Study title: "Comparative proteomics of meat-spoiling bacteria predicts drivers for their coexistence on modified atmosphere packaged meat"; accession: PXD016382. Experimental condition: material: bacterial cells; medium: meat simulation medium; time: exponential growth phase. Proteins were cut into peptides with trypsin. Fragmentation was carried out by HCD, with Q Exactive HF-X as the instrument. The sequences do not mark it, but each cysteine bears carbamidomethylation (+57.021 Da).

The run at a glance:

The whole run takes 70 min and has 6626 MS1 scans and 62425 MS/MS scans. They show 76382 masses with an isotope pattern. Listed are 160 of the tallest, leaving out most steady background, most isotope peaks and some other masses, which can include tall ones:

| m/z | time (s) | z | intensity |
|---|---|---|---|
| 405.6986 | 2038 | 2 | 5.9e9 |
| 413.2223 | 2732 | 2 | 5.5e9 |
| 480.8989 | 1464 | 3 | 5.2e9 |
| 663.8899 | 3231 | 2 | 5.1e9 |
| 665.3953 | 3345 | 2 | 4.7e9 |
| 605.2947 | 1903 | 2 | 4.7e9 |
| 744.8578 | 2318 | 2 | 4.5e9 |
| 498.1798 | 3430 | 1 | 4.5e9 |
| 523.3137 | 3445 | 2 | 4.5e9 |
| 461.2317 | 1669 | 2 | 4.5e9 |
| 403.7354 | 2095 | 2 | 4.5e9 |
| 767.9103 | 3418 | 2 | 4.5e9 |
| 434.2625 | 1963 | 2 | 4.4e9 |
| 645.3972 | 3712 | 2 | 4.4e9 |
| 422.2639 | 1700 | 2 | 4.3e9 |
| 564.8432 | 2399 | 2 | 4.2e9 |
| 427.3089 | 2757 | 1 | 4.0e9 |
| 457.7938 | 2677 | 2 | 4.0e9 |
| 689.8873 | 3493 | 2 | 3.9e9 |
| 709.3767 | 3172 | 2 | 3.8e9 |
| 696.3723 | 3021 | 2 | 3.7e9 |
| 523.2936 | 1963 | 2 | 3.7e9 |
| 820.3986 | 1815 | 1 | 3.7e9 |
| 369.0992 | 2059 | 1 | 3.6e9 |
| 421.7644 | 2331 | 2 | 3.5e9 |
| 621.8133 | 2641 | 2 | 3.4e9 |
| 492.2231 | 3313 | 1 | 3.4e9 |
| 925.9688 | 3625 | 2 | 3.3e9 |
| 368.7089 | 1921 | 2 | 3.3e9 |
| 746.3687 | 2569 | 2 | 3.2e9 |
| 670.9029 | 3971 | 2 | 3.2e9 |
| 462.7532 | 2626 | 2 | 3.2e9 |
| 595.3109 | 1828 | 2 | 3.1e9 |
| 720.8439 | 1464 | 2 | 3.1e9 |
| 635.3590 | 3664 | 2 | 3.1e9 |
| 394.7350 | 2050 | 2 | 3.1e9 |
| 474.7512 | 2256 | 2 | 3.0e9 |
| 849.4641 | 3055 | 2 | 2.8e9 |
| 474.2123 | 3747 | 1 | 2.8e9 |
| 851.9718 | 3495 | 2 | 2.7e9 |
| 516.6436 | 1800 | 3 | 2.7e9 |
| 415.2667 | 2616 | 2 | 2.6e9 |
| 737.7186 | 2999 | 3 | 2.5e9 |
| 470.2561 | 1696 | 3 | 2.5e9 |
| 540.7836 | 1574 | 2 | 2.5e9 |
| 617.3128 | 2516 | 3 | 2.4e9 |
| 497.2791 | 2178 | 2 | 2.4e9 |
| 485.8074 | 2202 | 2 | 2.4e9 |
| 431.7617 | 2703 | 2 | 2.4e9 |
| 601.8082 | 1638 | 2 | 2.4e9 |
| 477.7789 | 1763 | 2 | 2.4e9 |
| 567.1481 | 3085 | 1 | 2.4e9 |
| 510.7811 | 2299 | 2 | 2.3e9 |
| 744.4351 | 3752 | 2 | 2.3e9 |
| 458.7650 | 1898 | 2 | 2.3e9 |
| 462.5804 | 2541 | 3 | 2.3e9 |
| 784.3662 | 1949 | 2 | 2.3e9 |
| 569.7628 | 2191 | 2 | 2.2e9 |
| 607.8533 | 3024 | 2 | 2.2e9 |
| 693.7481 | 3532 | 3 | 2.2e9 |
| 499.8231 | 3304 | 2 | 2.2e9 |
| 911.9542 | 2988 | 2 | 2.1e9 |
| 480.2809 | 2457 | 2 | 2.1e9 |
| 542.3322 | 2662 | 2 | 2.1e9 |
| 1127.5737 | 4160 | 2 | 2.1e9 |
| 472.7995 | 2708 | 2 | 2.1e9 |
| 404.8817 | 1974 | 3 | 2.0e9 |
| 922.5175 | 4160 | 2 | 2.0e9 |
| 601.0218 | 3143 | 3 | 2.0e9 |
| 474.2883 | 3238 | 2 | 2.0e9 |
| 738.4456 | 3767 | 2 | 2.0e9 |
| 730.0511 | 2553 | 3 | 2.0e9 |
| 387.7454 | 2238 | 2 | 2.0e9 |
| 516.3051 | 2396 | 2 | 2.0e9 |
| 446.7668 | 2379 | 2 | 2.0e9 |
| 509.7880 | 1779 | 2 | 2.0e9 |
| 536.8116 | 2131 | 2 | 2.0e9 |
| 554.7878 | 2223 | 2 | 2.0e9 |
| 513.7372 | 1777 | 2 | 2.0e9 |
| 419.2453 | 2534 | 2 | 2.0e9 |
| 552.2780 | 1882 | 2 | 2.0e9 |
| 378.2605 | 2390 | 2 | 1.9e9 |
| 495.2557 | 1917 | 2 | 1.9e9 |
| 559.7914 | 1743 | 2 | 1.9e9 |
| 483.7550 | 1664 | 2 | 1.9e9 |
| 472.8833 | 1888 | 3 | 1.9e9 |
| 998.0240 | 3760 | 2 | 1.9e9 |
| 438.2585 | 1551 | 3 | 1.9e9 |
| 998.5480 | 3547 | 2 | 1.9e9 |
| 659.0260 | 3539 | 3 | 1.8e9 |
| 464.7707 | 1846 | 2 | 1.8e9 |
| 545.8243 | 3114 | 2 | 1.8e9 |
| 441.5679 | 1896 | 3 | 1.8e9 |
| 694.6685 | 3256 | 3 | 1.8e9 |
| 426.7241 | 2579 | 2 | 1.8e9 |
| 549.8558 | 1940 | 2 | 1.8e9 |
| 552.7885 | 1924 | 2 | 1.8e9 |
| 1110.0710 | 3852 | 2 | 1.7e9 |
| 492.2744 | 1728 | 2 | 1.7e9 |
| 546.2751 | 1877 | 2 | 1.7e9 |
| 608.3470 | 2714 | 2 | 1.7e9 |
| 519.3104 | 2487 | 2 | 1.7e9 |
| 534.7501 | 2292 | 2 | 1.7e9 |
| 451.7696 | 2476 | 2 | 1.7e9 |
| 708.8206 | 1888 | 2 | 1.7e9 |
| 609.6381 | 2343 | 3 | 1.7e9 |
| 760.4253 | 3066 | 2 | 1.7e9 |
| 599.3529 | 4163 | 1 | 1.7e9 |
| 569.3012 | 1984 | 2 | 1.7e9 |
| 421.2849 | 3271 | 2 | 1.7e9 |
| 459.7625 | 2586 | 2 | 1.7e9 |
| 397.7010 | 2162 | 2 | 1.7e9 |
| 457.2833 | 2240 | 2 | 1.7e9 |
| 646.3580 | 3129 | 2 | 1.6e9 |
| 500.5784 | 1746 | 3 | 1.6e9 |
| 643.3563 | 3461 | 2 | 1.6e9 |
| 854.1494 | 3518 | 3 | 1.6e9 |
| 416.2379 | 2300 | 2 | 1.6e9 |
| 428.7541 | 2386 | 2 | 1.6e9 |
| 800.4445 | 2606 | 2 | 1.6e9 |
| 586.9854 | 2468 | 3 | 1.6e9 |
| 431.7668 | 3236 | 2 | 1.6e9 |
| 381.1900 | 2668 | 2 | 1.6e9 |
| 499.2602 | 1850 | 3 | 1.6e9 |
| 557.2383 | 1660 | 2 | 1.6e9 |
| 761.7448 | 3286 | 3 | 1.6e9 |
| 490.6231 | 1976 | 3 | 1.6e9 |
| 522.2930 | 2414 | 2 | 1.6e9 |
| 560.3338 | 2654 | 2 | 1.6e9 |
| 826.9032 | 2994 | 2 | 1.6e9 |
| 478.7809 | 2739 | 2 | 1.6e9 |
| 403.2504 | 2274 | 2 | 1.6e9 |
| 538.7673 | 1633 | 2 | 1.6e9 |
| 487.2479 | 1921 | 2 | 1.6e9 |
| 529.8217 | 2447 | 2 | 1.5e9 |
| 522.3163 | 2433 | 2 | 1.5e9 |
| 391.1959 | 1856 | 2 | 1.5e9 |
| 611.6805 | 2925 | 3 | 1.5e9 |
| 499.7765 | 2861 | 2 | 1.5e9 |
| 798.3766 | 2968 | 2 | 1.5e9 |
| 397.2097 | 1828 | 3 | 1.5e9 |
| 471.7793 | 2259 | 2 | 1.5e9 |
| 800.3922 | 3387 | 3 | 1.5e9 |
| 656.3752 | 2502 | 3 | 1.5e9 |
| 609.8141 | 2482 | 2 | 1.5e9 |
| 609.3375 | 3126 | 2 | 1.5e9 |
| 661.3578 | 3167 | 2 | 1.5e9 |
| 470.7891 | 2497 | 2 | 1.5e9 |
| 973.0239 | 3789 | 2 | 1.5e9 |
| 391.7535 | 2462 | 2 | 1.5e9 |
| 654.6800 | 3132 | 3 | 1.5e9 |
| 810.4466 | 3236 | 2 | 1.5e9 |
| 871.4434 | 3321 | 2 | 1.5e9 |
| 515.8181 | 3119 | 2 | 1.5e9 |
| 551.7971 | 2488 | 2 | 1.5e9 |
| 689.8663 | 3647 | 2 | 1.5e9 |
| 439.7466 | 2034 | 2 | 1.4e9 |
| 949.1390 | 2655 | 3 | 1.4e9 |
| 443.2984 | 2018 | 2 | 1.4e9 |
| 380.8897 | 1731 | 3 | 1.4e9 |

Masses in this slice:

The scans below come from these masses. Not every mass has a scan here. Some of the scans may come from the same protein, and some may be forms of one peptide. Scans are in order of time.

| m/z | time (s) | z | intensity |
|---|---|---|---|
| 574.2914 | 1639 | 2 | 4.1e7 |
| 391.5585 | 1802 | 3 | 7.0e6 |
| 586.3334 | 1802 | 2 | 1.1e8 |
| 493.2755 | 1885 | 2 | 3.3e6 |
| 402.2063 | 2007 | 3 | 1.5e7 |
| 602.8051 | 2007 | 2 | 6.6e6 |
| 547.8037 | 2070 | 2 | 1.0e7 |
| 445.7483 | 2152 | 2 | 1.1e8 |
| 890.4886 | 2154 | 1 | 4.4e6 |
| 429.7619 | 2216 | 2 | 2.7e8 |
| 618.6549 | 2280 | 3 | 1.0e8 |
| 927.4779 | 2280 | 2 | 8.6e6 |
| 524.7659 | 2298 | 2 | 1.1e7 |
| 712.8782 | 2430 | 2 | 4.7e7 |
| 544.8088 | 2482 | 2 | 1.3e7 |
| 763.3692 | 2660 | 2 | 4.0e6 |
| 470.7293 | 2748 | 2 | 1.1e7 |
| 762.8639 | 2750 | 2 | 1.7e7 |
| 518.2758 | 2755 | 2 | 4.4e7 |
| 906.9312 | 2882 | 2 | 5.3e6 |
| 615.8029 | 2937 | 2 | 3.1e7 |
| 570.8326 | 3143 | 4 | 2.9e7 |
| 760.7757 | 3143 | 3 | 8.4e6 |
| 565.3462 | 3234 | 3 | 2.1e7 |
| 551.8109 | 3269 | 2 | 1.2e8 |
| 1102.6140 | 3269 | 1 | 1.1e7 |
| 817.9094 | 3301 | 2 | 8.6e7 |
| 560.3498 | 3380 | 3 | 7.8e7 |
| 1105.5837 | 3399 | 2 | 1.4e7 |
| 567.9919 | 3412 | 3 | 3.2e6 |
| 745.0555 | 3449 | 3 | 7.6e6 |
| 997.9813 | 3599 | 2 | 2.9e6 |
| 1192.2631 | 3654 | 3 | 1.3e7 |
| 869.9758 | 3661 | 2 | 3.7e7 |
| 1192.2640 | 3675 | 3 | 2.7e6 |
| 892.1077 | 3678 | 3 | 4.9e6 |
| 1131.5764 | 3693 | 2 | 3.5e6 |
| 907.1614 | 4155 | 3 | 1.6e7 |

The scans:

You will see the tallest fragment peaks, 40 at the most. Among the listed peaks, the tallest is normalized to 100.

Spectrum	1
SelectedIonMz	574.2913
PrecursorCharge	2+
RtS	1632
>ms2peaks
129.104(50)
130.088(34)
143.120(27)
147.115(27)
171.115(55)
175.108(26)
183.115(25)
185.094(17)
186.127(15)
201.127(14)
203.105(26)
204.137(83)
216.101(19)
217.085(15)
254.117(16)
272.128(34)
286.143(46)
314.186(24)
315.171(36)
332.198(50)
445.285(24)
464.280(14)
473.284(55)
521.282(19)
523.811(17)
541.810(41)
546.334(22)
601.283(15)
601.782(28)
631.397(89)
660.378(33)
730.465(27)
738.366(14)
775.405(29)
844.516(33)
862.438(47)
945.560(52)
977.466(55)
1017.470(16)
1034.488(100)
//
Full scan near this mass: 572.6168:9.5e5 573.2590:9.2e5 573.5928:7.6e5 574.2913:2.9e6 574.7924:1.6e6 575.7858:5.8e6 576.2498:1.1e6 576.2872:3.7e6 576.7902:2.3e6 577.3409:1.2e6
Likeliest peptide: LGDSDNTIQGK
ID confidence: 0.99
Peak labels: 129.104 is y1-H2O; 130.088 is y1-NH3; 143.120 is a2; 147.115 is y1; 171.115 is b2; 186.127 is y2-H2O; 204.137 is y2; 216.101 is internal NT; 286.143 is b3; 314.186 is y3-H2O; 315.171 is y3-NH3; 332.198 is y3; 445.285 is y4; 546.334 is y5; 660.378 is y6; 775.405 is y7; 862.438 is y8; 977.466 is y9; 1017.470 is y10-NH3; 1034.488 is y10

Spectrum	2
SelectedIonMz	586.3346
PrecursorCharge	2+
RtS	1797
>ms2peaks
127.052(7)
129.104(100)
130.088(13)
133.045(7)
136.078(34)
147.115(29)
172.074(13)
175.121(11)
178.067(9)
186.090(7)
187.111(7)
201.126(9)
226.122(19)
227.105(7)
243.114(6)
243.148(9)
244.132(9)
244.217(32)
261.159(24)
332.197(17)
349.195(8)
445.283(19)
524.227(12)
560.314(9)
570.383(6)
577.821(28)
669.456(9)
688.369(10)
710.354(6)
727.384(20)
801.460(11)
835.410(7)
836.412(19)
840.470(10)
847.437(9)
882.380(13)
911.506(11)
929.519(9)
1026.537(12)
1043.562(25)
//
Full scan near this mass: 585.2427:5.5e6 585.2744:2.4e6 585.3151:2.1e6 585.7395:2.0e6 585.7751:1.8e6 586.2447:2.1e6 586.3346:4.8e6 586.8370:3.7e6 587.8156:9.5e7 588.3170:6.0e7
Likeliest peptide: KNQLQDIANK
ID confidence: 0.99
Peak labels: 129.104 is y1-H2O; 130.088 is y1-NH3; 147.115 is y1; 186.090 is internal AN; 226.122 is b2-NH3; 243.114 is internal NQ; 243.148 is b2; 244.132 is y2-NH3; 261.159 is y2; 332.197 is y3; 445.283 is y4; 560.314 is y5; 577.821 is precursor-NH3^2; 688.369 is y6; 710.354 is b6-NH3; 727.384 is b6; 801.460 is y7; 840.470 is b7; 911.506 is b8; 929.519 is y8; 1026.537 is y9-NH3; 1043.562 is y9

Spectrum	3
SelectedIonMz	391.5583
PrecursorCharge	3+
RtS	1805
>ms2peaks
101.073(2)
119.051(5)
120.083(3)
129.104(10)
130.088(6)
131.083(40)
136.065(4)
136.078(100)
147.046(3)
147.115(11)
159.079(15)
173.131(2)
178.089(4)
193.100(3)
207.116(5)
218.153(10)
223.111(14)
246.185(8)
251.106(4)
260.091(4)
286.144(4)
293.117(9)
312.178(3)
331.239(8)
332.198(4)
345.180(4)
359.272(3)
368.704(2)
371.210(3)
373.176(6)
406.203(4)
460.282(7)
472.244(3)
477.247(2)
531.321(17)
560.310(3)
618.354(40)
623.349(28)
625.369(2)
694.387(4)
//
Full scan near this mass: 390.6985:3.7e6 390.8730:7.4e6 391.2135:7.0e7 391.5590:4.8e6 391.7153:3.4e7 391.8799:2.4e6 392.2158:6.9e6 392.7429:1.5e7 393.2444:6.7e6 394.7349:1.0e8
Likeliest peptide: KNQLQDIANK as its M+1 isotope
ID confidence: 0.98
Peak labels: 101.073 is imm Q; 129.104 is y1-H2O; 130.088 is y1-NH3; 131.083 is y2^2; 147.115 is y1; 332.198 is y3; 371.210 is b3; 560.310 is y5

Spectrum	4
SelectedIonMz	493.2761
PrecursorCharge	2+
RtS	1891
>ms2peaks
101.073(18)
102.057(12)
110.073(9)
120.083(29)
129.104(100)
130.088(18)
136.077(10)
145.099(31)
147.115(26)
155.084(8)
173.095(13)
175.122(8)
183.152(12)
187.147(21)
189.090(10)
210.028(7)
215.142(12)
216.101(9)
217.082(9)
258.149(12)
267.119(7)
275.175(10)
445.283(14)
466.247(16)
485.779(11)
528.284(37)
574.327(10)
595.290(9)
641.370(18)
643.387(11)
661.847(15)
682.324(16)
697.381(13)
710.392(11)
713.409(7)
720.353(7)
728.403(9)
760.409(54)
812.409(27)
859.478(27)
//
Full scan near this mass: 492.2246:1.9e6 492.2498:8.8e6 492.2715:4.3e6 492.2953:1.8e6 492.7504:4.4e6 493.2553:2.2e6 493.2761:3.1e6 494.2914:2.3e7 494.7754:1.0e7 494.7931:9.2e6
Likeliest peptide: none found

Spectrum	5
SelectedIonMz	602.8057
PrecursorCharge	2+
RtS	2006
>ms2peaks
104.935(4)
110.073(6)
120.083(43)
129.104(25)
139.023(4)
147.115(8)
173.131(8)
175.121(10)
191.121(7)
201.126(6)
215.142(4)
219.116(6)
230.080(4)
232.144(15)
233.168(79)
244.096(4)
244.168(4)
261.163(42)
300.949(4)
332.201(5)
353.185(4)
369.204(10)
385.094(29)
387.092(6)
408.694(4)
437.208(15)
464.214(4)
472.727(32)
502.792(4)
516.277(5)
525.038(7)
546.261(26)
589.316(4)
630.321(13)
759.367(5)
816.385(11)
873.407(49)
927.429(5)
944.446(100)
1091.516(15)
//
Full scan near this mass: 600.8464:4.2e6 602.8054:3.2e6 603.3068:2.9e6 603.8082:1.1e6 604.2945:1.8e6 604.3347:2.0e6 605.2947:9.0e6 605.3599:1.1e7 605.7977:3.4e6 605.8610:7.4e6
Likeliest peptide: IFAGGENFHGR
ID confidence: 0.99
Peak labels: 110.073 is imm H; 120.083 is imm F; 175.121 is y1; 191.121 is internal FA-CO; 219.116 is internal FA; 232.144 is y2; 233.168 is a2; 244.096 is internal EN; 261.163 is b2; 332.201 is b3; 369.204 is y3; 408.694 is y7^2; 437.208 is y8^2; 464.214 is y9-NH3^2; 472.727 is y9^2; 516.277 is y4; 546.261 is y10^2; 630.321 is y5; 759.367 is y6; 816.385 is y7; 873.407 is y8; 944.446 is y9; 1091.516 is y10

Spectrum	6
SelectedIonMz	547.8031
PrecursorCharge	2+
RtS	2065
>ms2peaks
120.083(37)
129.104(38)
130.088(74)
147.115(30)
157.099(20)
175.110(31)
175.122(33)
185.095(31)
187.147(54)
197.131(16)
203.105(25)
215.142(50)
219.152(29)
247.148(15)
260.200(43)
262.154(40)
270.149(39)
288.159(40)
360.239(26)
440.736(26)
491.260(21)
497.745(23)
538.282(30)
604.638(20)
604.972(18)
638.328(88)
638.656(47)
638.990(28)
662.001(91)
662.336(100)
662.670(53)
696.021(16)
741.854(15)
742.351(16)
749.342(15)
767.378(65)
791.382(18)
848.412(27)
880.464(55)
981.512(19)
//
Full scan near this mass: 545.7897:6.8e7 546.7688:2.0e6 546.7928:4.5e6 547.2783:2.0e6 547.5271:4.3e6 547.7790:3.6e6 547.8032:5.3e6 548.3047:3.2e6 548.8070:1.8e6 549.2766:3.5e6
Likeliest peptide: LTIEYDGKR
ID confidence: 0.85
Lower-ranked matches: ITIEYDGKR [0.10]
I/L variants: identical fragment masses.
Peak labels for the first candidate: 175.122 is y1; 187.147 is a2; 197.131 is b2-H2O; 215.142 is b2; 360.239 is y3; 440.736 is y7^2; 491.260 is y8^2; 638.328 is y5; 767.378 is y6; 880.464 is y7; 981.512 is y8

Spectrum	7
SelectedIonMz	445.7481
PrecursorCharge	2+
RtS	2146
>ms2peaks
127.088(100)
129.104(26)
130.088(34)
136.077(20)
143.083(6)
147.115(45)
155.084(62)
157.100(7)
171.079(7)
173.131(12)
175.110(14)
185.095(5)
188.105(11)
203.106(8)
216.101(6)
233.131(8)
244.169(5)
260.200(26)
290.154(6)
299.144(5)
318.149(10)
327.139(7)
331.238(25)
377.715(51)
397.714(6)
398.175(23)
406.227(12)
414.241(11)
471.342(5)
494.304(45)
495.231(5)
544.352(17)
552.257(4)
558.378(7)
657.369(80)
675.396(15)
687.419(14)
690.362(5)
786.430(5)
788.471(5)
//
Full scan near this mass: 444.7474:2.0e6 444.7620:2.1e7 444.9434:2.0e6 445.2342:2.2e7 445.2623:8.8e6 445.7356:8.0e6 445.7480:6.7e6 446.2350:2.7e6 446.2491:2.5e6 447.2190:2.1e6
Likeliest peptide: NTMVNALK
ID confidence: 0.99
Peak labels: 129.104 is y1-H2O; 130.088 is y1-NH3; 147.115 is y1; 188.105 is a2; 216.101 is b2; 260.200 is y2; 331.238 is y3; 544.352 is y5; 675.396 is y6

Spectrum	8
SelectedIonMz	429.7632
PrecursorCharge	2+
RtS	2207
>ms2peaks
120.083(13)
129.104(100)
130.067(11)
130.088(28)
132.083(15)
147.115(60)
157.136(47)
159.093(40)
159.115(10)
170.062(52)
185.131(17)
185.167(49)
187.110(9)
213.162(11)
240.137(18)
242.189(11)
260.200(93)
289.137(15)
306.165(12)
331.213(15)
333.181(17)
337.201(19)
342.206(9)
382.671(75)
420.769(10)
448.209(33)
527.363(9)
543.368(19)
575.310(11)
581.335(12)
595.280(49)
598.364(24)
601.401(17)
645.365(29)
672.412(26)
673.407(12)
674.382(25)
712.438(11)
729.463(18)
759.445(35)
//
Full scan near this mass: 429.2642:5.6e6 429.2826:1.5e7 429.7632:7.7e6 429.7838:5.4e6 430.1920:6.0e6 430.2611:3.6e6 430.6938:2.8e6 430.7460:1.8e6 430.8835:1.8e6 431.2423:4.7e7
Likeliest peptide: VSELVGVR
ID confidence: 0.80
Peak labels: 159.115 is a2; 187.110 is b2; 331.213 is y3; 543.368 is y5; 672.412 is y6; 759.445 is y7

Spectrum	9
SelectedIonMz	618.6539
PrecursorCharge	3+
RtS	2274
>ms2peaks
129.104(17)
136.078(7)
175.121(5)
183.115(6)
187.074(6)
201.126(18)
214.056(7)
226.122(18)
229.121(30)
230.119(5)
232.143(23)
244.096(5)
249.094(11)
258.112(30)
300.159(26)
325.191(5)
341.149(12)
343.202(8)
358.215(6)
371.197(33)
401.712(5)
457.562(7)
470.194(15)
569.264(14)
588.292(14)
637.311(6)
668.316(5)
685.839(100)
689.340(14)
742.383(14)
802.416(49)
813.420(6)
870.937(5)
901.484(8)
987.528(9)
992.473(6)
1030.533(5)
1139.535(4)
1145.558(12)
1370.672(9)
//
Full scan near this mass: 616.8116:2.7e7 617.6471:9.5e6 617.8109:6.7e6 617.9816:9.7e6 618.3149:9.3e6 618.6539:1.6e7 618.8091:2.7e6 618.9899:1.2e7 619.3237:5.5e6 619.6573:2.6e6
Likeliest peptide: IDAALPQDEVPEKTDGR
ID confidence: 0.99
Peak labels: 175.121 is y1; 187.074 is internal DA; 201.126 is a2; 226.122 is internal PQ; 229.121 is b2; 232.143 is y2; 244.096 is internal QD; 258.112 is internal DAA; 300.159 is b3; 341.149 is internal PQD; 343.202 is a4; 371.197 is b4; 401.712 is y7^2; 470.194 is internal PQDE; 569.264 is internal PQDEV; 637.311 is y11^2; 685.839 is y12^2; 742.383 is y13^2; 802.416 is y7; 813.420 is y15^2; 870.937 is y16^2; 901.484 is y8; 1030.533 is y9; 1145.558 is y10; 1370.672 is y12

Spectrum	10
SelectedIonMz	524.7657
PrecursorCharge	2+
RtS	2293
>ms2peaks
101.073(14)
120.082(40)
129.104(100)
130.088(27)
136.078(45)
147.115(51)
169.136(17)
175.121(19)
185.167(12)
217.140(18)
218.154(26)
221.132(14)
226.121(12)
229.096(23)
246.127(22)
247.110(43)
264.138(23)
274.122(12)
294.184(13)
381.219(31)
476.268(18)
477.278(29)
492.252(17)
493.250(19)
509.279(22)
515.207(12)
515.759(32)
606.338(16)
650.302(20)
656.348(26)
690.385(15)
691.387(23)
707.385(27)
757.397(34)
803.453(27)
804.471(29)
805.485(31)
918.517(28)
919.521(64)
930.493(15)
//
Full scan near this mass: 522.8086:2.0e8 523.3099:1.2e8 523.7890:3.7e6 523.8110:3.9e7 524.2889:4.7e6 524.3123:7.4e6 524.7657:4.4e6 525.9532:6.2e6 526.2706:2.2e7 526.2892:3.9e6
Likeliest peptide: QYTFQYAK
ID confidence: 0.99
Peak labels: 101.073 is a1; 120.082 is imm F; 129.104 is y1-H2O; 130.088 is y1-NH3; 136.078 is imm Y; 147.115 is y1; 218.154 is y2; 264.138 is a2; 274.122 is b2-H2O; 381.219 is y3; 492.252 is y4-NH3; 509.279 is y4; 515.759 is precursor-H2O^2; 650.302 is b5-H2O; 656.348 is y5; 757.397 is y6

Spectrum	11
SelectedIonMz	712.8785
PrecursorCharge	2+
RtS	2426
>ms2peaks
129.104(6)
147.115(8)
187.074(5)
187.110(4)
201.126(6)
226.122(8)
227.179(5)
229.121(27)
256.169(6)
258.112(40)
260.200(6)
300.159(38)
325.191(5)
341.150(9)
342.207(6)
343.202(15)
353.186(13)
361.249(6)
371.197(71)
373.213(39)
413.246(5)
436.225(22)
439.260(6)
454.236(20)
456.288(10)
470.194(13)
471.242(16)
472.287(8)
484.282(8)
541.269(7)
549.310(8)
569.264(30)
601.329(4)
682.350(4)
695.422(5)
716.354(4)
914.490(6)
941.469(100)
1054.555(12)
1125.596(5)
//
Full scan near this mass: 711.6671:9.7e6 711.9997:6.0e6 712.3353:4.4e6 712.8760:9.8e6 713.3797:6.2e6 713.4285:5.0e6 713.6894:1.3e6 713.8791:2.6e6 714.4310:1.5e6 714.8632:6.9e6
Relative to scan 9, the neutral mass is about 429.20 Da lighter. The peaks in common include that scan's b2, b3 and b4. Moved by the same mass: that scan's y7 to 373.213 (y3 here), y8 to 472.287 (y4 here), y9 to 601.329 (y5 here), y10 to 716.354 (y6 here), y12 to 941.469 (y8 here).
Likeliest peptide: IDAALPQDEVPEK
ID confidence: 0.99
Peak labels: 129.104 is y1-H2O; 147.115 is y1; 187.074 is internal DA; 201.126 is a2; 226.122 is internal PQ; 229.121 is b2; 256.169 is internal AAL; 258.112 is internal DAA; 300.159 is b3; 341.150 is internal PQD; 343.202 is a4; 353.186 is b4-H2O; 371.197 is b4; 373.213 is y3; 454.236 is internal LPQD; 456.288 is a5; 470.194 is internal PQDE; 471.242 is y8^2; 472.287 is y4; 484.282 is b5; 569.264 is internal PQDEV; 601.329 is y5; 716.354 is y6; 941.469 is y8; 1054.555 is y9; 1125.596 is y10

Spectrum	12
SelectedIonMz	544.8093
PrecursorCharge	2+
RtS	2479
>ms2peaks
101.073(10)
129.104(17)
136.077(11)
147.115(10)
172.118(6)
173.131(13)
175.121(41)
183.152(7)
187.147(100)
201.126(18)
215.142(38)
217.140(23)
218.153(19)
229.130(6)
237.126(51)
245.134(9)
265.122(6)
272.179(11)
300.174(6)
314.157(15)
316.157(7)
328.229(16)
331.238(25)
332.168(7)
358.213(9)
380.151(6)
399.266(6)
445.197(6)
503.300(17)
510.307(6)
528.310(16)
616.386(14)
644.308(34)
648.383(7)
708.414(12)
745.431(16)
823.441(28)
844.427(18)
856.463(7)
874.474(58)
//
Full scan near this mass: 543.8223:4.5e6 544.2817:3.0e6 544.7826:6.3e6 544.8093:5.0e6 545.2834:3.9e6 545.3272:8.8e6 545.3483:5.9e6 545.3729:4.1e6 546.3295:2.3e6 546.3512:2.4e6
Likeliest peptide: TIEELSIQR
ID confidence: 0.99
Peak labels: 101.073 is imm Q; 173.131 is internal LS-CO; 175.121 is y1; 187.147 is a2; 201.126 is internal LS; 215.142 is b2; 503.300 is y4; 616.386 is y5; 745.431 is y6; 856.463 is y7-H2O; 874.474 is y7

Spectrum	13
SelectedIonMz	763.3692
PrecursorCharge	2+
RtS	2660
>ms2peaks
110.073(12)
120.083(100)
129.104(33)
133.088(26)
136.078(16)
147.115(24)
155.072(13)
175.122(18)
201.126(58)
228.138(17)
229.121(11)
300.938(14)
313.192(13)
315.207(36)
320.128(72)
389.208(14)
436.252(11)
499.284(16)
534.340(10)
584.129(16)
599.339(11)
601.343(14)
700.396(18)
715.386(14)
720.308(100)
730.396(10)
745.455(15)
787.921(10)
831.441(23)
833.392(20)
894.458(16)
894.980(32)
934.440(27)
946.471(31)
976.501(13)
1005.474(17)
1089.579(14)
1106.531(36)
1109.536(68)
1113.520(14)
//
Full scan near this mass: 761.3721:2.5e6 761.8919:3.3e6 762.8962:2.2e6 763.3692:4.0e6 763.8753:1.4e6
Likeliest peptide: N(deam)GFVTATLPSNCDK as its M+1 isotope
ID confidence: 0.90
Peak labels: 120.083 is imm F; 129.104 is y1-H2O; 147.115 is y1; 320.128 is b3; 720.308 is y6; 833.392 is y7; 934.440 is y8; 1005.474 is y9; 1106.531 is y10

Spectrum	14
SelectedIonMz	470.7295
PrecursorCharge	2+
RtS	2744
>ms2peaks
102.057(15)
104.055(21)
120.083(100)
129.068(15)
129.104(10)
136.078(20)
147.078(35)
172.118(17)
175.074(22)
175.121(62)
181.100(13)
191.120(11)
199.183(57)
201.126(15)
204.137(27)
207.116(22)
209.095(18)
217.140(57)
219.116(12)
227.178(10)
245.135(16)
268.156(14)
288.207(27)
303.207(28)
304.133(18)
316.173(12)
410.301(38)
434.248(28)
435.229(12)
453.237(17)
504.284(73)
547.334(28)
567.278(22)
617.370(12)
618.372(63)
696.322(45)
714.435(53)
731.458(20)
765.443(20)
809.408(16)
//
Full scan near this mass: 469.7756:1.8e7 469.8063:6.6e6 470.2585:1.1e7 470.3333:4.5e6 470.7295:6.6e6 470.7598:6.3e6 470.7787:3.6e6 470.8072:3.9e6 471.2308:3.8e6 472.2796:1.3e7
Likeliest peptide: MLEFMNR
ID confidence: 0.99
Peak labels: 102.057 is imm E; 104.055 is imm M; 120.083 is imm F; 175.121 is y1; 217.140 is a2; 245.135 is b2; 567.278 is y4; 696.322 is y5; 809.408 is y6
Likely co-fragmented peptide: SSFAIMVGK/2 at m/z 470.26, with 175.074 is b2; 204.137 is y2; 303.207 is y3; 434.248 is y4; 547.334 is y5; 618.372 is y6; 765.443 is y7

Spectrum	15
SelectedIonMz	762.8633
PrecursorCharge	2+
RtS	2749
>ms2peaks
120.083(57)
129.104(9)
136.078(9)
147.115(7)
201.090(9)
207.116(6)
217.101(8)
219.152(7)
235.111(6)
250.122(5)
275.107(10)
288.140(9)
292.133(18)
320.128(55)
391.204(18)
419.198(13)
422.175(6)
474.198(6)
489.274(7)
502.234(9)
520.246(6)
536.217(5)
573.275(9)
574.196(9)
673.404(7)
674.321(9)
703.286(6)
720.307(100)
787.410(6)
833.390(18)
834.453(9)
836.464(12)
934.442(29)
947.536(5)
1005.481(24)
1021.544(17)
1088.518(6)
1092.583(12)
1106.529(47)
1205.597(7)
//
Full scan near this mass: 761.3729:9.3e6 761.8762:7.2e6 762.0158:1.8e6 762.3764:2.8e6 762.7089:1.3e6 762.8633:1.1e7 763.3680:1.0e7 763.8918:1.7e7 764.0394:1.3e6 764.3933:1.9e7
Likeliest peptide: N(deam)GFVTATLPSNCDK
ID confidence: 0.98
Peak labels: 120.083 is imm F; 129.104 is y1-H2O; 147.115 is y1; 292.133 is a3; 320.128 is b3; 391.204 is a4; 419.198 is b4; 422.175 is y3; 502.234 is b5-H2O; 520.246 is b5; 536.217 is y4; 573.275 is b6-H2O; 574.196 is internal PSNCD; 674.321 is b7-H2O; 703.286 is y6-NH3; 720.307 is y6; 787.410 is b8-H2O; 833.390 is y7; 934.442 is y8; 1005.481 is y9; 1088.518 is y10-H2O; 1106.529 is y10; 1205.597 is y11

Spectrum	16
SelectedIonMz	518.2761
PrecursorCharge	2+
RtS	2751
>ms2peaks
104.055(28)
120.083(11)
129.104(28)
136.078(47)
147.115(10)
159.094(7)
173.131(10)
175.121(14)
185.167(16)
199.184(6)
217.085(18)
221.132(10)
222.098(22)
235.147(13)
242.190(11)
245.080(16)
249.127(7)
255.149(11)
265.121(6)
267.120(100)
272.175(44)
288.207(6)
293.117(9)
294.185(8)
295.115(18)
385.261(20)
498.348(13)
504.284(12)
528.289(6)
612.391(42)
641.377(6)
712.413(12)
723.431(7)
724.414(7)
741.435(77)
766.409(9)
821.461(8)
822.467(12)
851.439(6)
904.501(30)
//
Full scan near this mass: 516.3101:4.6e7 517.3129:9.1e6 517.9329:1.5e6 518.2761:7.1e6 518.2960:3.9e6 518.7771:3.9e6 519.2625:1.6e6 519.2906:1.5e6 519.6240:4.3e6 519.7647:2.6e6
Likeliest peptide: MYENLIPR
ID confidence: 0.99
Peak labels: 104.055 is imm M; 136.078 is imm Y; 175.121 is y1; 255.149 is y2-NH3; 265.121 is internal YE-CO; 267.120 is a2; 272.175 is y2; 293.117 is internal YE; 295.115 is b2; 385.261 is y3; 498.348 is y4; 612.391 is y5; 723.431 is y6-H2O; 724.414 is y6-NH3; 741.435 is y6; 904.501 is y7

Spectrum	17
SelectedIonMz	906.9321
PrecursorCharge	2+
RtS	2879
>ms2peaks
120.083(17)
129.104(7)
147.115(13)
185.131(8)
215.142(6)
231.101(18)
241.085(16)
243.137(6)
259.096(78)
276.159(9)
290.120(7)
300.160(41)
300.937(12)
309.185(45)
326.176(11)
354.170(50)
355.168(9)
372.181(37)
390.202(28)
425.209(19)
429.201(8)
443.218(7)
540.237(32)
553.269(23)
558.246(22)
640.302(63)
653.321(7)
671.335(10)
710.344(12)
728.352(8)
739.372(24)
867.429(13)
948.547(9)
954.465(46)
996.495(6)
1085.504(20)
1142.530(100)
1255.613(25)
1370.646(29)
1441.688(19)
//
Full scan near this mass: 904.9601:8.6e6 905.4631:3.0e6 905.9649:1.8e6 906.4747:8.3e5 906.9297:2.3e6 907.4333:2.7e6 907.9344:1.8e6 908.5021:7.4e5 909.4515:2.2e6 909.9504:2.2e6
Likeliest peptide: EELADLGMSQVSYNEK
ID confidence: 0.99
Peak labels: 129.104 is y1-H2O; 147.115 is y1; 185.131 is internal LA; 215.142 is internal EL-CO; 231.101 is a2; 241.085 is b2-H2O; 243.137 is internal EL; 259.096 is b2; 276.159 is y2; 300.160 is internal LAD; 354.170 is b3-H2O; 372.181 is b3; 390.202 is y3; 425.209 is b4-H2O; 429.201 is internal ELAD; 443.218 is b4; 540.237 is b5-H2O; 553.269 is y4; 558.246 is b5; 640.302 is y5; 653.321 is b6-H2O; 671.335 is b6; 710.344 is b7-H2O; 728.352 is b7; 739.372 is y6; 867.429 is y7; 954.465 is y8; 1085.504 is y9; 1142.530 is y10; 1255.613 is y11; 1370.646 is y12; 1441.688 is y13

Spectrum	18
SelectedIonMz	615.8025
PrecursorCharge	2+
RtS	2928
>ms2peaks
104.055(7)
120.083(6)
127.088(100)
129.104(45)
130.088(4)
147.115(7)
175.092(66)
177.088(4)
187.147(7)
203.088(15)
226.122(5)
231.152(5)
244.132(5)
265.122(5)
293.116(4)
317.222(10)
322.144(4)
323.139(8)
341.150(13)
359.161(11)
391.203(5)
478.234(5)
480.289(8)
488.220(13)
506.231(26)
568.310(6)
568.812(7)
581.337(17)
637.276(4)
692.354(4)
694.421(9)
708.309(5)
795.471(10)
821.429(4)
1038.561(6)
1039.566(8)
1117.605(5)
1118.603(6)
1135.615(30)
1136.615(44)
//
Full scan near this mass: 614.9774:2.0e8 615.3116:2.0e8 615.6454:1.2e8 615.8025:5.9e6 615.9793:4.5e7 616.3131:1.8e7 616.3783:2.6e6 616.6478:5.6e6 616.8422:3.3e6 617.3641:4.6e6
Likeliest peptide: no reliable match

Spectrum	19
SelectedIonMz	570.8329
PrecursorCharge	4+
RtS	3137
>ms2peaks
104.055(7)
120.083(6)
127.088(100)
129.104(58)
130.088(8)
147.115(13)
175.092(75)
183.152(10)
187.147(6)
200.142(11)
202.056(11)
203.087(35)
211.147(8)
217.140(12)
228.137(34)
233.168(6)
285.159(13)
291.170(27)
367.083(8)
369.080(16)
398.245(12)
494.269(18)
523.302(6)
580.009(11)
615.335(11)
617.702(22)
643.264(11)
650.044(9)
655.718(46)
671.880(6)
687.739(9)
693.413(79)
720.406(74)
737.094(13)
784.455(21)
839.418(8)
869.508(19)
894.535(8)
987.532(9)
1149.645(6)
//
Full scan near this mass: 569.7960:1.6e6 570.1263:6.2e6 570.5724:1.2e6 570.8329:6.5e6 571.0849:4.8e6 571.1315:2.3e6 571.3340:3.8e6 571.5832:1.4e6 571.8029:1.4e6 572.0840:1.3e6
Likeliest peptide: AMINLGIKPIIEPIRGGTDGSK
ID confidence: 0.99
Peak labels: 104.055 is imm M; 129.104 is y1-H2O; 130.088 is y1-NH3; 147.115 is y1; 175.092 is a2; 183.152 is internal PI-CO; 200.142 is internal IN-CO; 203.087 is b2; 211.147 is internal PI; 228.137 is internal IN; 285.159 is internal NLG; 291.170 is y3; 398.245 is internal INLG; 494.269 is y10^2; 523.302 is y15^3; 580.009 is y17^3; 615.335 is y12^2; 617.702 is y18^3; 655.718 is y19^3; 671.880 is y13^2; 693.413 is y20^3; 720.406 is y14^2; 737.094 is y21^3; 784.455 is y15^2; 869.508 is y17^2; 987.532 is y10

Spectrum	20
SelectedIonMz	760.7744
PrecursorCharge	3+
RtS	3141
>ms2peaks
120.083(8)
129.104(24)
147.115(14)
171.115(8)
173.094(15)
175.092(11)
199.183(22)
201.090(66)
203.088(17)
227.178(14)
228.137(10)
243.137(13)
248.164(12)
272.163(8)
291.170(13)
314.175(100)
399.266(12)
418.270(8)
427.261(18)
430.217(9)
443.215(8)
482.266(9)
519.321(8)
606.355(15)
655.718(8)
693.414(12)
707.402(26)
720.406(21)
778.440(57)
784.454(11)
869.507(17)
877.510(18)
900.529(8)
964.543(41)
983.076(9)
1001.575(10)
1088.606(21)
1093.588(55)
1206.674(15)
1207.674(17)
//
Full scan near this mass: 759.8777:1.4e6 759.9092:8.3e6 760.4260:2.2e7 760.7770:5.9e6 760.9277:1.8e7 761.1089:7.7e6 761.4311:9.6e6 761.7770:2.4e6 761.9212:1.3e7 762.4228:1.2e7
The same neutral mass as scan 19, in a different charge state and at about the same time. Recurring here: that scan's b2, y1, y3, y14^2, y15^2, y17^2, y19^3 and y20^3.
Likeliest peptide: AMINLGIKPIIEPIRGGTDGSK
ID confidence: 0.90
Peak labels: 129.104 is y1-H2O; 147.115 is y1; 175.092 is a2; 203.088 is b2; 291.170 is y3; 430.217 is b4; 655.718 is y19^3; 693.414 is y20^3; 720.406 is y14^2; 784.454 is y15^2; 869.507 is y17^2; 983.076 is y19^2
Likely co-fragmented peptide: AELIESVATSTGLTK/2 at m/z 760.42, with 201.090 is b2; 248.164 is y2; 314.175 is b3; 418.270 is y4; 427.261 is b4; 519.321 is y5; 606.355 is y6; 707.402 is y7; 778.440 is y8; 877.510 is y9; 964.543 is y10; 1093.588 is y11; 1206.674 is y12

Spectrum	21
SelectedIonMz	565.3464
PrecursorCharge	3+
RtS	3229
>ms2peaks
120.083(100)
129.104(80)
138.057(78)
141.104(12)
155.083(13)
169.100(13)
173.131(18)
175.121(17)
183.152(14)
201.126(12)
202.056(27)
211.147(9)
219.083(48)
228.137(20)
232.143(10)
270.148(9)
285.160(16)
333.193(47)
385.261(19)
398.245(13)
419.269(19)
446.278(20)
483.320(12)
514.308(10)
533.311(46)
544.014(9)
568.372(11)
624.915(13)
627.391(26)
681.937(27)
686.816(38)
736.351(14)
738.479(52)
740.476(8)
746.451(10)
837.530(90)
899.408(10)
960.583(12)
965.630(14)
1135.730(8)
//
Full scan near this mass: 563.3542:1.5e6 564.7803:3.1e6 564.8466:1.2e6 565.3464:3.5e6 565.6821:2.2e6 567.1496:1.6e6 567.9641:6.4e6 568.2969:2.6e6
Likeliest peptide: AM(ox)INLGIKPIIEPIR
ID confidence: 0.99
Peak labels: 155.083 is b2-CH4SO; 175.121 is y1; 219.083 is b2; 285.160 is internal NLG; 385.261 is y3; 398.245 is internal INLG; 419.269 is y7^2; 483.320 is y8^2; 514.308 is y4; 544.014 is precursor-CH4SO^3; 568.372 is y10^2; 624.915 is y11^2; 627.391 is y5; 681.937 is y12^2; 738.479 is y13^2; 740.476 is y6; 837.530 is y7; 965.630 is y8; 1135.730 is y10

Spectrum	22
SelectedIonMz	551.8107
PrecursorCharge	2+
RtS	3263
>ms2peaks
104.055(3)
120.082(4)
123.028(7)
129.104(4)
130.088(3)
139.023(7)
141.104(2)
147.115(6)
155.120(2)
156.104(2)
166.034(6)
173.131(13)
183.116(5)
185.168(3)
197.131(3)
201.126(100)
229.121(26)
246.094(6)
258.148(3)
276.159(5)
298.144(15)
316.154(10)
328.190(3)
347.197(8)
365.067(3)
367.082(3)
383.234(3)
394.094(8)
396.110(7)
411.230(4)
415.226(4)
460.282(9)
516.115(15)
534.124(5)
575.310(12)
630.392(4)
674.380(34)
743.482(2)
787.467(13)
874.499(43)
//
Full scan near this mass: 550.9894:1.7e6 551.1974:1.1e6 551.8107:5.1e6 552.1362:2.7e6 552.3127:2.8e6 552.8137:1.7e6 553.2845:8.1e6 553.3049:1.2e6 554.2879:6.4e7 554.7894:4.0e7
Likeliest peptide: DLSIVDLAEK
ID confidence: 0.99
Peak labels: 129.104 is y1-H2O; 130.088 is y1-NH3; 147.115 is y1; 201.126 is a2; 229.121 is b2; 258.148 is y2-H2O; 276.159 is y2; 298.144 is b3-H2O; 316.154 is b3; 328.190 is internal IVD; 347.197 is y3; 411.230 is b4-H2O; 415.226 is internal SIVD; 460.282 is y4; 575.310 is y5; 674.380 is y6; 787.467 is y7; 874.499 is y8

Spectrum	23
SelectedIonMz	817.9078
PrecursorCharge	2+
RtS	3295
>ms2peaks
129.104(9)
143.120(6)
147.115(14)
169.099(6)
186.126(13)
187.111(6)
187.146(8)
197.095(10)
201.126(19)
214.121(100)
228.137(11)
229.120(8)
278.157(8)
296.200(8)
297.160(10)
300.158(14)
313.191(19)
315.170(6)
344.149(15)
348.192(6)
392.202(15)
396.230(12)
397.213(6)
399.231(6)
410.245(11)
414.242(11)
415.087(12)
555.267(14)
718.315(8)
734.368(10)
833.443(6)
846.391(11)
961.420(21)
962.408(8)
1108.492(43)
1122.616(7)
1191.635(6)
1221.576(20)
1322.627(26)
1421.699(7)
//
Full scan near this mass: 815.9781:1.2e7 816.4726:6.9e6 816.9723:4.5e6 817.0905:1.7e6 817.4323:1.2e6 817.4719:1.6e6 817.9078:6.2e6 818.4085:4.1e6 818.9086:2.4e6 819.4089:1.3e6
Likeliest peptide: VNVTLFDQYYNMK
ID confidence: 0.99
Peak labels: 129.104 is y1-H2O; 147.115 is y1; 186.126 is a2; 197.095 is b2-NH3; 201.126 is internal VT; 214.121 is b2; 278.157 is y2; 297.160 is internal NVT-H2O; 313.191 is b3; 315.170 is internal NVT; 392.202 is y3; 396.230 is b4-H2O; 397.213 is b4-NH3; 414.242 is b4; 555.267 is y4; 846.391 is y6; 961.420 is y7; 1108.492 is y8; 1221.576 is y9; 1322.627 is y10; 1421.699 is y11

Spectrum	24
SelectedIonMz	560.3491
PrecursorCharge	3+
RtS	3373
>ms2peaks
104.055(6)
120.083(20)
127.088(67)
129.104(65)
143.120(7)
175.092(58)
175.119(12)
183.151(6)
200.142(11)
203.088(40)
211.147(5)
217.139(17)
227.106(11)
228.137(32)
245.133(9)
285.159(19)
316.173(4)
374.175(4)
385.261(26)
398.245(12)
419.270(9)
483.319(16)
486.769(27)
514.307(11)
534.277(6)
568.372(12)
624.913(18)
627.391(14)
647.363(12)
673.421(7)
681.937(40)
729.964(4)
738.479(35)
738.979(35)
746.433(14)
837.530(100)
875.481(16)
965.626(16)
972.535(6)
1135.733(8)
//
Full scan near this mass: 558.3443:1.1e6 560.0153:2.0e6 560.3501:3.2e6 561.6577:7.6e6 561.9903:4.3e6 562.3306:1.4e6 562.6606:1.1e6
Likeliest peptide: AMINLGIKPIIEPIR as its M+1 isotope
ID confidence: 0.99
Peak labels: 104.055 is imm M; 175.092 is a2; 175.119 is y1; 183.151 is internal PI-CO; 200.142 is internal IN-CO; 203.088 is b2; 211.147 is internal PI; 217.139 is internal MI-CO; 227.106 is internal EP; 228.137 is internal IN; 245.133 is internal MI; 285.159 is internal NLG; 316.173 is b3; 385.261 is y3; 398.245 is internal INLG; 419.270 is y7^2; 483.319 is y8^2; 514.307 is y4; 568.372 is y10^2; 624.913 is y11^2; 627.391 is y5; 673.421 is y12-NH3^2; 681.937 is y12^2; 729.964 is y13-NH3^2; 738.479 is y13^2; 738.979 is y13^2 13C; 837.530 is y7; 965.626 is y8; 1135.733 is y10

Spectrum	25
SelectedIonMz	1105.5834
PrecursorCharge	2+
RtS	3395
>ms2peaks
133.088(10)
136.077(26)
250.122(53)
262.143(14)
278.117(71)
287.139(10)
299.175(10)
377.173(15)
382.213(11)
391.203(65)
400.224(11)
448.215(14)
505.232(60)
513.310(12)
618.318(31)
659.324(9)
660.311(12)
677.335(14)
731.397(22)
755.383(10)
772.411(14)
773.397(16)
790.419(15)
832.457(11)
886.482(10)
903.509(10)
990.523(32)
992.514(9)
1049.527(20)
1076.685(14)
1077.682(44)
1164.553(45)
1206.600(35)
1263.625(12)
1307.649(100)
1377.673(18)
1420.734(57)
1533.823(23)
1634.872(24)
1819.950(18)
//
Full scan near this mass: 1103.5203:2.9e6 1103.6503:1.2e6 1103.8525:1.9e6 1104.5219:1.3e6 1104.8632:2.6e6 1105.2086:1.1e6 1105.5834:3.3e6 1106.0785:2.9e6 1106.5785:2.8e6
Likeliest peptide: NYIGQTLITTDGTTLLGADDK
ID confidence: 0.85
Lower-ranked matches: NYLGQTLITTDGTTLLGADDK [0.10]
I/L variants: identical fragment masses.
Peak labels for the first candidate: 136.077 is imm Y; 250.122 is a2; 262.143 is y2; 278.117 is b2; 287.139 is internal GQT; 299.175 is internal IGQ; 377.173 is y3; 391.203 is b3; 400.224 is internal IGQT; 505.232 is y5; 618.318 is y6; 659.324 is b6-H2O; 660.311 is b6-NH3; 677.335 is b6; 731.397 is y7; 772.411 is b7-H2O; 773.397 is b7-NH3; 790.419 is b7; 832.457 is y8; 886.482 is b8-NH3; 903.509 is b8; 990.523 is y10; 1206.600 is y12; 1307.649 is y13; 1420.734 is y14; 1533.823 is y15; 1634.872 is y16; 1819.950 is y18

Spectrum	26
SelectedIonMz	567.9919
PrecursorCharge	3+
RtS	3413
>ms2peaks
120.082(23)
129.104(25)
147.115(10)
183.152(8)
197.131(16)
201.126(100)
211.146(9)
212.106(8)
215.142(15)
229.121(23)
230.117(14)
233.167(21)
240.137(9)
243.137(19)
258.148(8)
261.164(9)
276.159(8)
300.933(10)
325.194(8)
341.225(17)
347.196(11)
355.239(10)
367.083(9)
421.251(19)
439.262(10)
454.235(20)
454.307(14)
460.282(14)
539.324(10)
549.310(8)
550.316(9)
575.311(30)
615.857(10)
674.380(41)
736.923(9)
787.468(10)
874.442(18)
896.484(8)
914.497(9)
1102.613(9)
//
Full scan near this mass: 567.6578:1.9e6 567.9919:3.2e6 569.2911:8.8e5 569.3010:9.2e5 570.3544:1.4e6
Likeliest peptide: DIIEKDLSIVDLAEK as its M+1 isotope
ID confidence: 0.99
Peak labels: 129.104 is y1-H2O; 147.115 is y1; 201.126 is a2; 215.142 is internal IE-CO; 229.121 is b2; 243.137 is internal IE; 258.148 is y2-H2O; 276.159 is y2; 347.196 is y3; 460.282 is y4; 575.311 is y5; 615.857 is y11^2; 674.380 is y6; 736.923 is y13^2; 787.468 is y7; 896.484 is b8-H2O; 914.497 is b8; 1102.613 is y10

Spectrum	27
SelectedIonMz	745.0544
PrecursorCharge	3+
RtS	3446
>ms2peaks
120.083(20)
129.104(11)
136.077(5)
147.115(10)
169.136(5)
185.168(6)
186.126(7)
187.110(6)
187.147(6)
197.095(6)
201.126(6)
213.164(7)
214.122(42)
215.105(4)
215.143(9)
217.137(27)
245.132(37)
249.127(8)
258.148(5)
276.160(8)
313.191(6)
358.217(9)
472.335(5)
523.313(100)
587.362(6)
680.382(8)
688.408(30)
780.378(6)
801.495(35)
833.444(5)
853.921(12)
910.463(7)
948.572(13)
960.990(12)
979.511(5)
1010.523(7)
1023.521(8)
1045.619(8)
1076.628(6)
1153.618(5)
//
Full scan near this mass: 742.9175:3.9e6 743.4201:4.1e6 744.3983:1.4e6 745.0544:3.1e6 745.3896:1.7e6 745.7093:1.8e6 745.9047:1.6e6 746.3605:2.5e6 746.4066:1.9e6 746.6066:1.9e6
Relative to scan 23, this peptide measures about 598.34 Da heavier. Shared peaks include scan 23's b2, b3 and y1. Moved by the same mass: that scan's y4 to 1153.618 (y9 here).
Likeliest peptide: VNVTLFDQYYNMKDIIEK
ID confidence: 0.90
Peak labels: 120.083 is imm F; 129.104 is y1-H2O; 136.077 is imm Y; 147.115 is y1; 186.126 is a2; 197.095 is b2-NH3; 214.122 is b2; 258.148 is y2-H2O; 276.160 is y2; 313.191 is b3; 780.378 is y12^2; 853.921 is y13^2; 910.463 is y14^2; 960.990 is y15^2; 979.511 is b16^2; 1010.523 is y16^2; 1153.618 is y9

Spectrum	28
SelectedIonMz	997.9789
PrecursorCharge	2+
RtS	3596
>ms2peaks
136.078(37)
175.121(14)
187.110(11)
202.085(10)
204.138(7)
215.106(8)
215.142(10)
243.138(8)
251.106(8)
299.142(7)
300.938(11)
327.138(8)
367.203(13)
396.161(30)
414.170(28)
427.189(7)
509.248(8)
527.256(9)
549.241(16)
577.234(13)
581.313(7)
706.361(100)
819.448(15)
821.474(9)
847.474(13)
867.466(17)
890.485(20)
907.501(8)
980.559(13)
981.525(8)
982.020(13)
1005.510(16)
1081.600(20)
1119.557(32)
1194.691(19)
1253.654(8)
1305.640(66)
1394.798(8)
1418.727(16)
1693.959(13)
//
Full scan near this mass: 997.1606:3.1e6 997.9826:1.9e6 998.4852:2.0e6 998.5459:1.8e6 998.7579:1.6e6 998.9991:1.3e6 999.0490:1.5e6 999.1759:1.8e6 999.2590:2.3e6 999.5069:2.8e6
Likeliest peptide: YSYYIWNDAIPSAFER
ID confidence: 0.99
Peak labels: 136.078 is imm Y; 175.121 is y1; 251.106 is b2; 299.142 is internal YY-CO; 327.138 is internal YY; 396.161 is b3-H2O; 414.170 is b3; 527.256 is internal SYYI; 549.241 is a4; 577.234 is b4; 706.361 is y6; 819.448 is y7; 890.485 is y8; 1005.510 is y9; 1119.557 is y10; 1305.640 is y11; 1418.727 is y12
Likely co-fragmented peptide: NSTPTTSLLTITSNVVYGK/2 at m/z 998.55, with 202.085 is b2; 204.138 is y2; 367.203 is y3; 867.466 is y8; 980.559 is y9; 1081.600 is y10; 1194.691 is y11; 1394.798 is y13; 1693.959 is y16

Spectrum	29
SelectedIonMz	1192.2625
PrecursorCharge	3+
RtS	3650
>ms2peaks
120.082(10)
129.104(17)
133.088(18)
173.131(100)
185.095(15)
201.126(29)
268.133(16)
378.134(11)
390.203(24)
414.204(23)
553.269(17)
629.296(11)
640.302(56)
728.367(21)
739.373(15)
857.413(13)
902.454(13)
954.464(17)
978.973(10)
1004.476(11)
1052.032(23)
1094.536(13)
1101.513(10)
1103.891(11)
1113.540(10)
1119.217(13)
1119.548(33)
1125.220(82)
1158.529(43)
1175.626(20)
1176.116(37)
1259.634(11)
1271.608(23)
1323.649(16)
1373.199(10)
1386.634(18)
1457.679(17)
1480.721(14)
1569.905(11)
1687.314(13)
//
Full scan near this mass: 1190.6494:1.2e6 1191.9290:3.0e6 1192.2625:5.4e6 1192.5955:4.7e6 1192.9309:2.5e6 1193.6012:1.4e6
Likeliest peptide: TVPSTQSQVEFAQTLKEELADLGM(ox)SQVSYNEK as its M+1 isotope
ID confidence: 0.90
Peak labels: 120.082 is imm F; 129.104 is y1-H2O; 173.131 is a2; 185.095 is internal PS; 201.126 is b2; 268.133 is y4-H2O^2; 390.203 is y3; 414.204 is internal PSTQ; 553.269 is y4; 629.296 is internal PSTQSQ; 640.302 is y5; 739.373 is y6; 954.464 is y8; 978.973 is y17^2; 1101.513 is y9; 1125.220 is y30^3; 1158.529 is y10; 1271.608 is y11; 1323.649 is y23^2; 1373.199 is y24^2; 1386.634 is y12; 1457.679 is y13; 1480.721 is y26^2; 1687.314 is y30^2

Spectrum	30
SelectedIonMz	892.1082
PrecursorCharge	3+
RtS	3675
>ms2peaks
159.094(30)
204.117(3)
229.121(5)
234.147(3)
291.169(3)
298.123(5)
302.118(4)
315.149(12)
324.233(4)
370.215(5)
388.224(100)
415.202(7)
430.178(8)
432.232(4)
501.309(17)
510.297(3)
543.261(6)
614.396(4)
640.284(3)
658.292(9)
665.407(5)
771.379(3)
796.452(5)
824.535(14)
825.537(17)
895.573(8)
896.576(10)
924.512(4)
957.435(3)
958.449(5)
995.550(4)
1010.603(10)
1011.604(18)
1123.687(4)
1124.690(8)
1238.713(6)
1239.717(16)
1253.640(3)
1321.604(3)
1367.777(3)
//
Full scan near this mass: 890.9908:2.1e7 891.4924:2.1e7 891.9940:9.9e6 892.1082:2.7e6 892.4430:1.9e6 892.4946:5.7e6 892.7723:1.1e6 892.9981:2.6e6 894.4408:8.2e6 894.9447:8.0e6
Likeliest peptide: EGFFHLVSMSGEVEEAQMTYIIR as its M+1 isotope
ID confidence: 0.90
Peak labels: 665.407 is y5; 796.452 is y6; 924.512 is y7; 995.550 is y8; 1253.640 is y10; 1321.604 is b12

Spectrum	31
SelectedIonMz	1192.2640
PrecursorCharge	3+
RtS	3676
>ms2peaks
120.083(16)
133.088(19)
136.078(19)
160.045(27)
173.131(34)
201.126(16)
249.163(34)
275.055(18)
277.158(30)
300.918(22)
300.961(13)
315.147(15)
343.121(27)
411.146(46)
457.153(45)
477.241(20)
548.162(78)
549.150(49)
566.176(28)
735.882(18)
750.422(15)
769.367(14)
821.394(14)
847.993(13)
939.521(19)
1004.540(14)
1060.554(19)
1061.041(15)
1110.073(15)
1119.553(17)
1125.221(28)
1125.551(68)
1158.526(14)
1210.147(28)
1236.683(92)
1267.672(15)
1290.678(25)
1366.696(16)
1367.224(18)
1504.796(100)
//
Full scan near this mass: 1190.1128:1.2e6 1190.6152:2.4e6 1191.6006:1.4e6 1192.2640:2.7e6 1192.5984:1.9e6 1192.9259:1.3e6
Likeliest peptide: TVPSTQSQVEFAQTLKEELADLGM(ox)SQVSYNEK as its M+1 isotope
ID confidence: 0.30
Peak labels: 120.083 is imm F; 136.078 is imm Y; 173.131 is a2; 201.126 is b2; 1158.526 is y10

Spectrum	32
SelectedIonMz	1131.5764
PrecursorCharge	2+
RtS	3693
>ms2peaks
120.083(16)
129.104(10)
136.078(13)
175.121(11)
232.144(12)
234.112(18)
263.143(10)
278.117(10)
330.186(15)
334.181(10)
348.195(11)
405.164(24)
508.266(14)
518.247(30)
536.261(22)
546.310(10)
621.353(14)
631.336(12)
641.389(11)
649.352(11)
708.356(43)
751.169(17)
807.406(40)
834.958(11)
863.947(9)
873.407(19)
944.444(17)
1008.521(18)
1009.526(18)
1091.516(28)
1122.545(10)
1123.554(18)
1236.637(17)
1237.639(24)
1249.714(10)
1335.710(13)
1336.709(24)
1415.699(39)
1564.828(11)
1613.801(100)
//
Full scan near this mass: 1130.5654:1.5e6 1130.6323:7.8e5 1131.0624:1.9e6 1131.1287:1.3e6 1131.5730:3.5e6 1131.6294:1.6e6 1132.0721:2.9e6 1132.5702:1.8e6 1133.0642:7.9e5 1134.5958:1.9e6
Against scan 5, the neutral mass is about 1057.54 Da heavier. The peaks in common include scan 5's y1, y2, y8, y9 and y10.
Likeliest peptide: LSFMGLPTPNIFAGGENFHGR
ID confidence: 0.90
Peak labels: 120.083 is imm F; 175.121 is y1; 232.144 is y2; 330.186 is b3-H2O; 348.195 is b3; 508.266 is a5; 518.247 is b5-H2O; 536.261 is b5; 621.353 is a6; 631.336 is b6-H2O; 649.352 is b6; 708.356 is y13^2; 807.406 is y15^2; 863.947 is y16^2; 873.407 is y8; 944.444 is y9; 1091.516 is y10; 1415.699 is y13; 1613.801 is y15

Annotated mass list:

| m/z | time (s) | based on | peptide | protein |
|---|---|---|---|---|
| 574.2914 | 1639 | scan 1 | LGDSDNTIQGK | truA |
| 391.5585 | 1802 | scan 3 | KNQLQDIANK as its M+1 isotope | pepT |
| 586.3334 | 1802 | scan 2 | KNQLQDIANK | pepT |
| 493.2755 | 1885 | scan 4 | no label | - |
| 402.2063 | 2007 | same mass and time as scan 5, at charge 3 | IFAGGENFHGR | pepT |
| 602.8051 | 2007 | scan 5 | IFAGGENFHGR | pepT |
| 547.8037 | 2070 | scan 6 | LTIEYDGKR | truA |
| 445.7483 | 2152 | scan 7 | NTMVNALK | pepT |
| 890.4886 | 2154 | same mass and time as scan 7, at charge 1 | NTMVNALK | pepT |
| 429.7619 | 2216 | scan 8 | VSELVGVR (uncertain) | - |
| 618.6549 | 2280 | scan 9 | IDAALPQDEVPEKTDGR | pepT |
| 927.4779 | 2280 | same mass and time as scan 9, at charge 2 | IDAALPQDEVPEKTDGR | pepT |
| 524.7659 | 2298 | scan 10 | QYTFQYAK | truA |
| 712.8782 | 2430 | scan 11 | IDAALPQDEVPEK | pepT |
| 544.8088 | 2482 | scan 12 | TIEELSIQR | truA |
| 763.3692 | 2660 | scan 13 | N(deam)GFVTATLPSNCDK as its M+1 isotope | pepT |
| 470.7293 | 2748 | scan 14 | MLEFMNR | truA |
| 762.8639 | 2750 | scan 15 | N(deam)GFVTATLPSNCDK | pepT |
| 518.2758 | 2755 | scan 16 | MYENLIPR | pepT |
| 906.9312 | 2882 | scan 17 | EELADLGMSQVSYNEK | pepT |
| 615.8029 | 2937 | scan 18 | no label | - |
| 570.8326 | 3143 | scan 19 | AMINLGIKPIIEPIRGGTDGSK | pepT |
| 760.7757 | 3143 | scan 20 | AMINLGIKPIIEPIRGGTDGSK | pepT |
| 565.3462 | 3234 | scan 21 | AM(ox)INLGIKPIIEPIR | pepT |
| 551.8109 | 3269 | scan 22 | DLSIVDLAEK | pepT |
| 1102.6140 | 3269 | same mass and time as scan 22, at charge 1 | DLSIVDLAEK | pepT |
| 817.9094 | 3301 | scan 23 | VNVTLFDQYYNMK | pepT |
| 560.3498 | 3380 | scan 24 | AMINLGIKPIIEPIR as its M+1 isotope | pepT |
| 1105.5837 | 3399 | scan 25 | NYIGQTLITTDGTTLLGADDK | pepT |
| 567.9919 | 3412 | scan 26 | DIIEKDLSIVDLAEK as its M+1 isotope | pepT |
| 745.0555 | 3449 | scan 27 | VNVTLFDQYYNMKDIIEK | pepT |
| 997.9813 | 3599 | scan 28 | YSYYIWNDAIPSAFER | truA |
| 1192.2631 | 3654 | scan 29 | TVPSTQSQVEFAQTLKEELADLGM(ox)SQVSYNEK as its M+1 isotope | pepT |
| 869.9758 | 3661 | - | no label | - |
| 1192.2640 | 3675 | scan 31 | TVPSTQSQVEFAQTLKEELADLGM(ox)SQVSYNEK as its M+1 isotope (only a guess) | pepT, if the peptide is right |
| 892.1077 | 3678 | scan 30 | EGFFHLVSMSGEVEEAQMTYIIR as its M+1 isotope | pepT |
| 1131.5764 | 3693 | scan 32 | LSFMGLPTPNIFAGGENFHGR | pepT |
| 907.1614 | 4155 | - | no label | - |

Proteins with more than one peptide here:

- Scans 1, 6, 10, 12, 14 and 28: 6 peptides of tRNA pseudouridine synthase A (truA, A0AAW9JNM2). These scans cover residues 6-14, 21-31, 76-82, 111-134 and 170-178 of its 246 residues.
- Scans 2, 3, 5, 7, 9, 11, 13, 15, 16, 17, 19, 20, 21, 22, 23, 24, 25, 26, 27, 29, 30 and 32: 18 peptides of Peptidase T (pepT, A0AAW9K0S3). These scans cover residues 1-8, 25-70, 124-144, 232-239, 244-283, 294-303 and 313-383 of its 409 residues. Scan 31 may belong here too.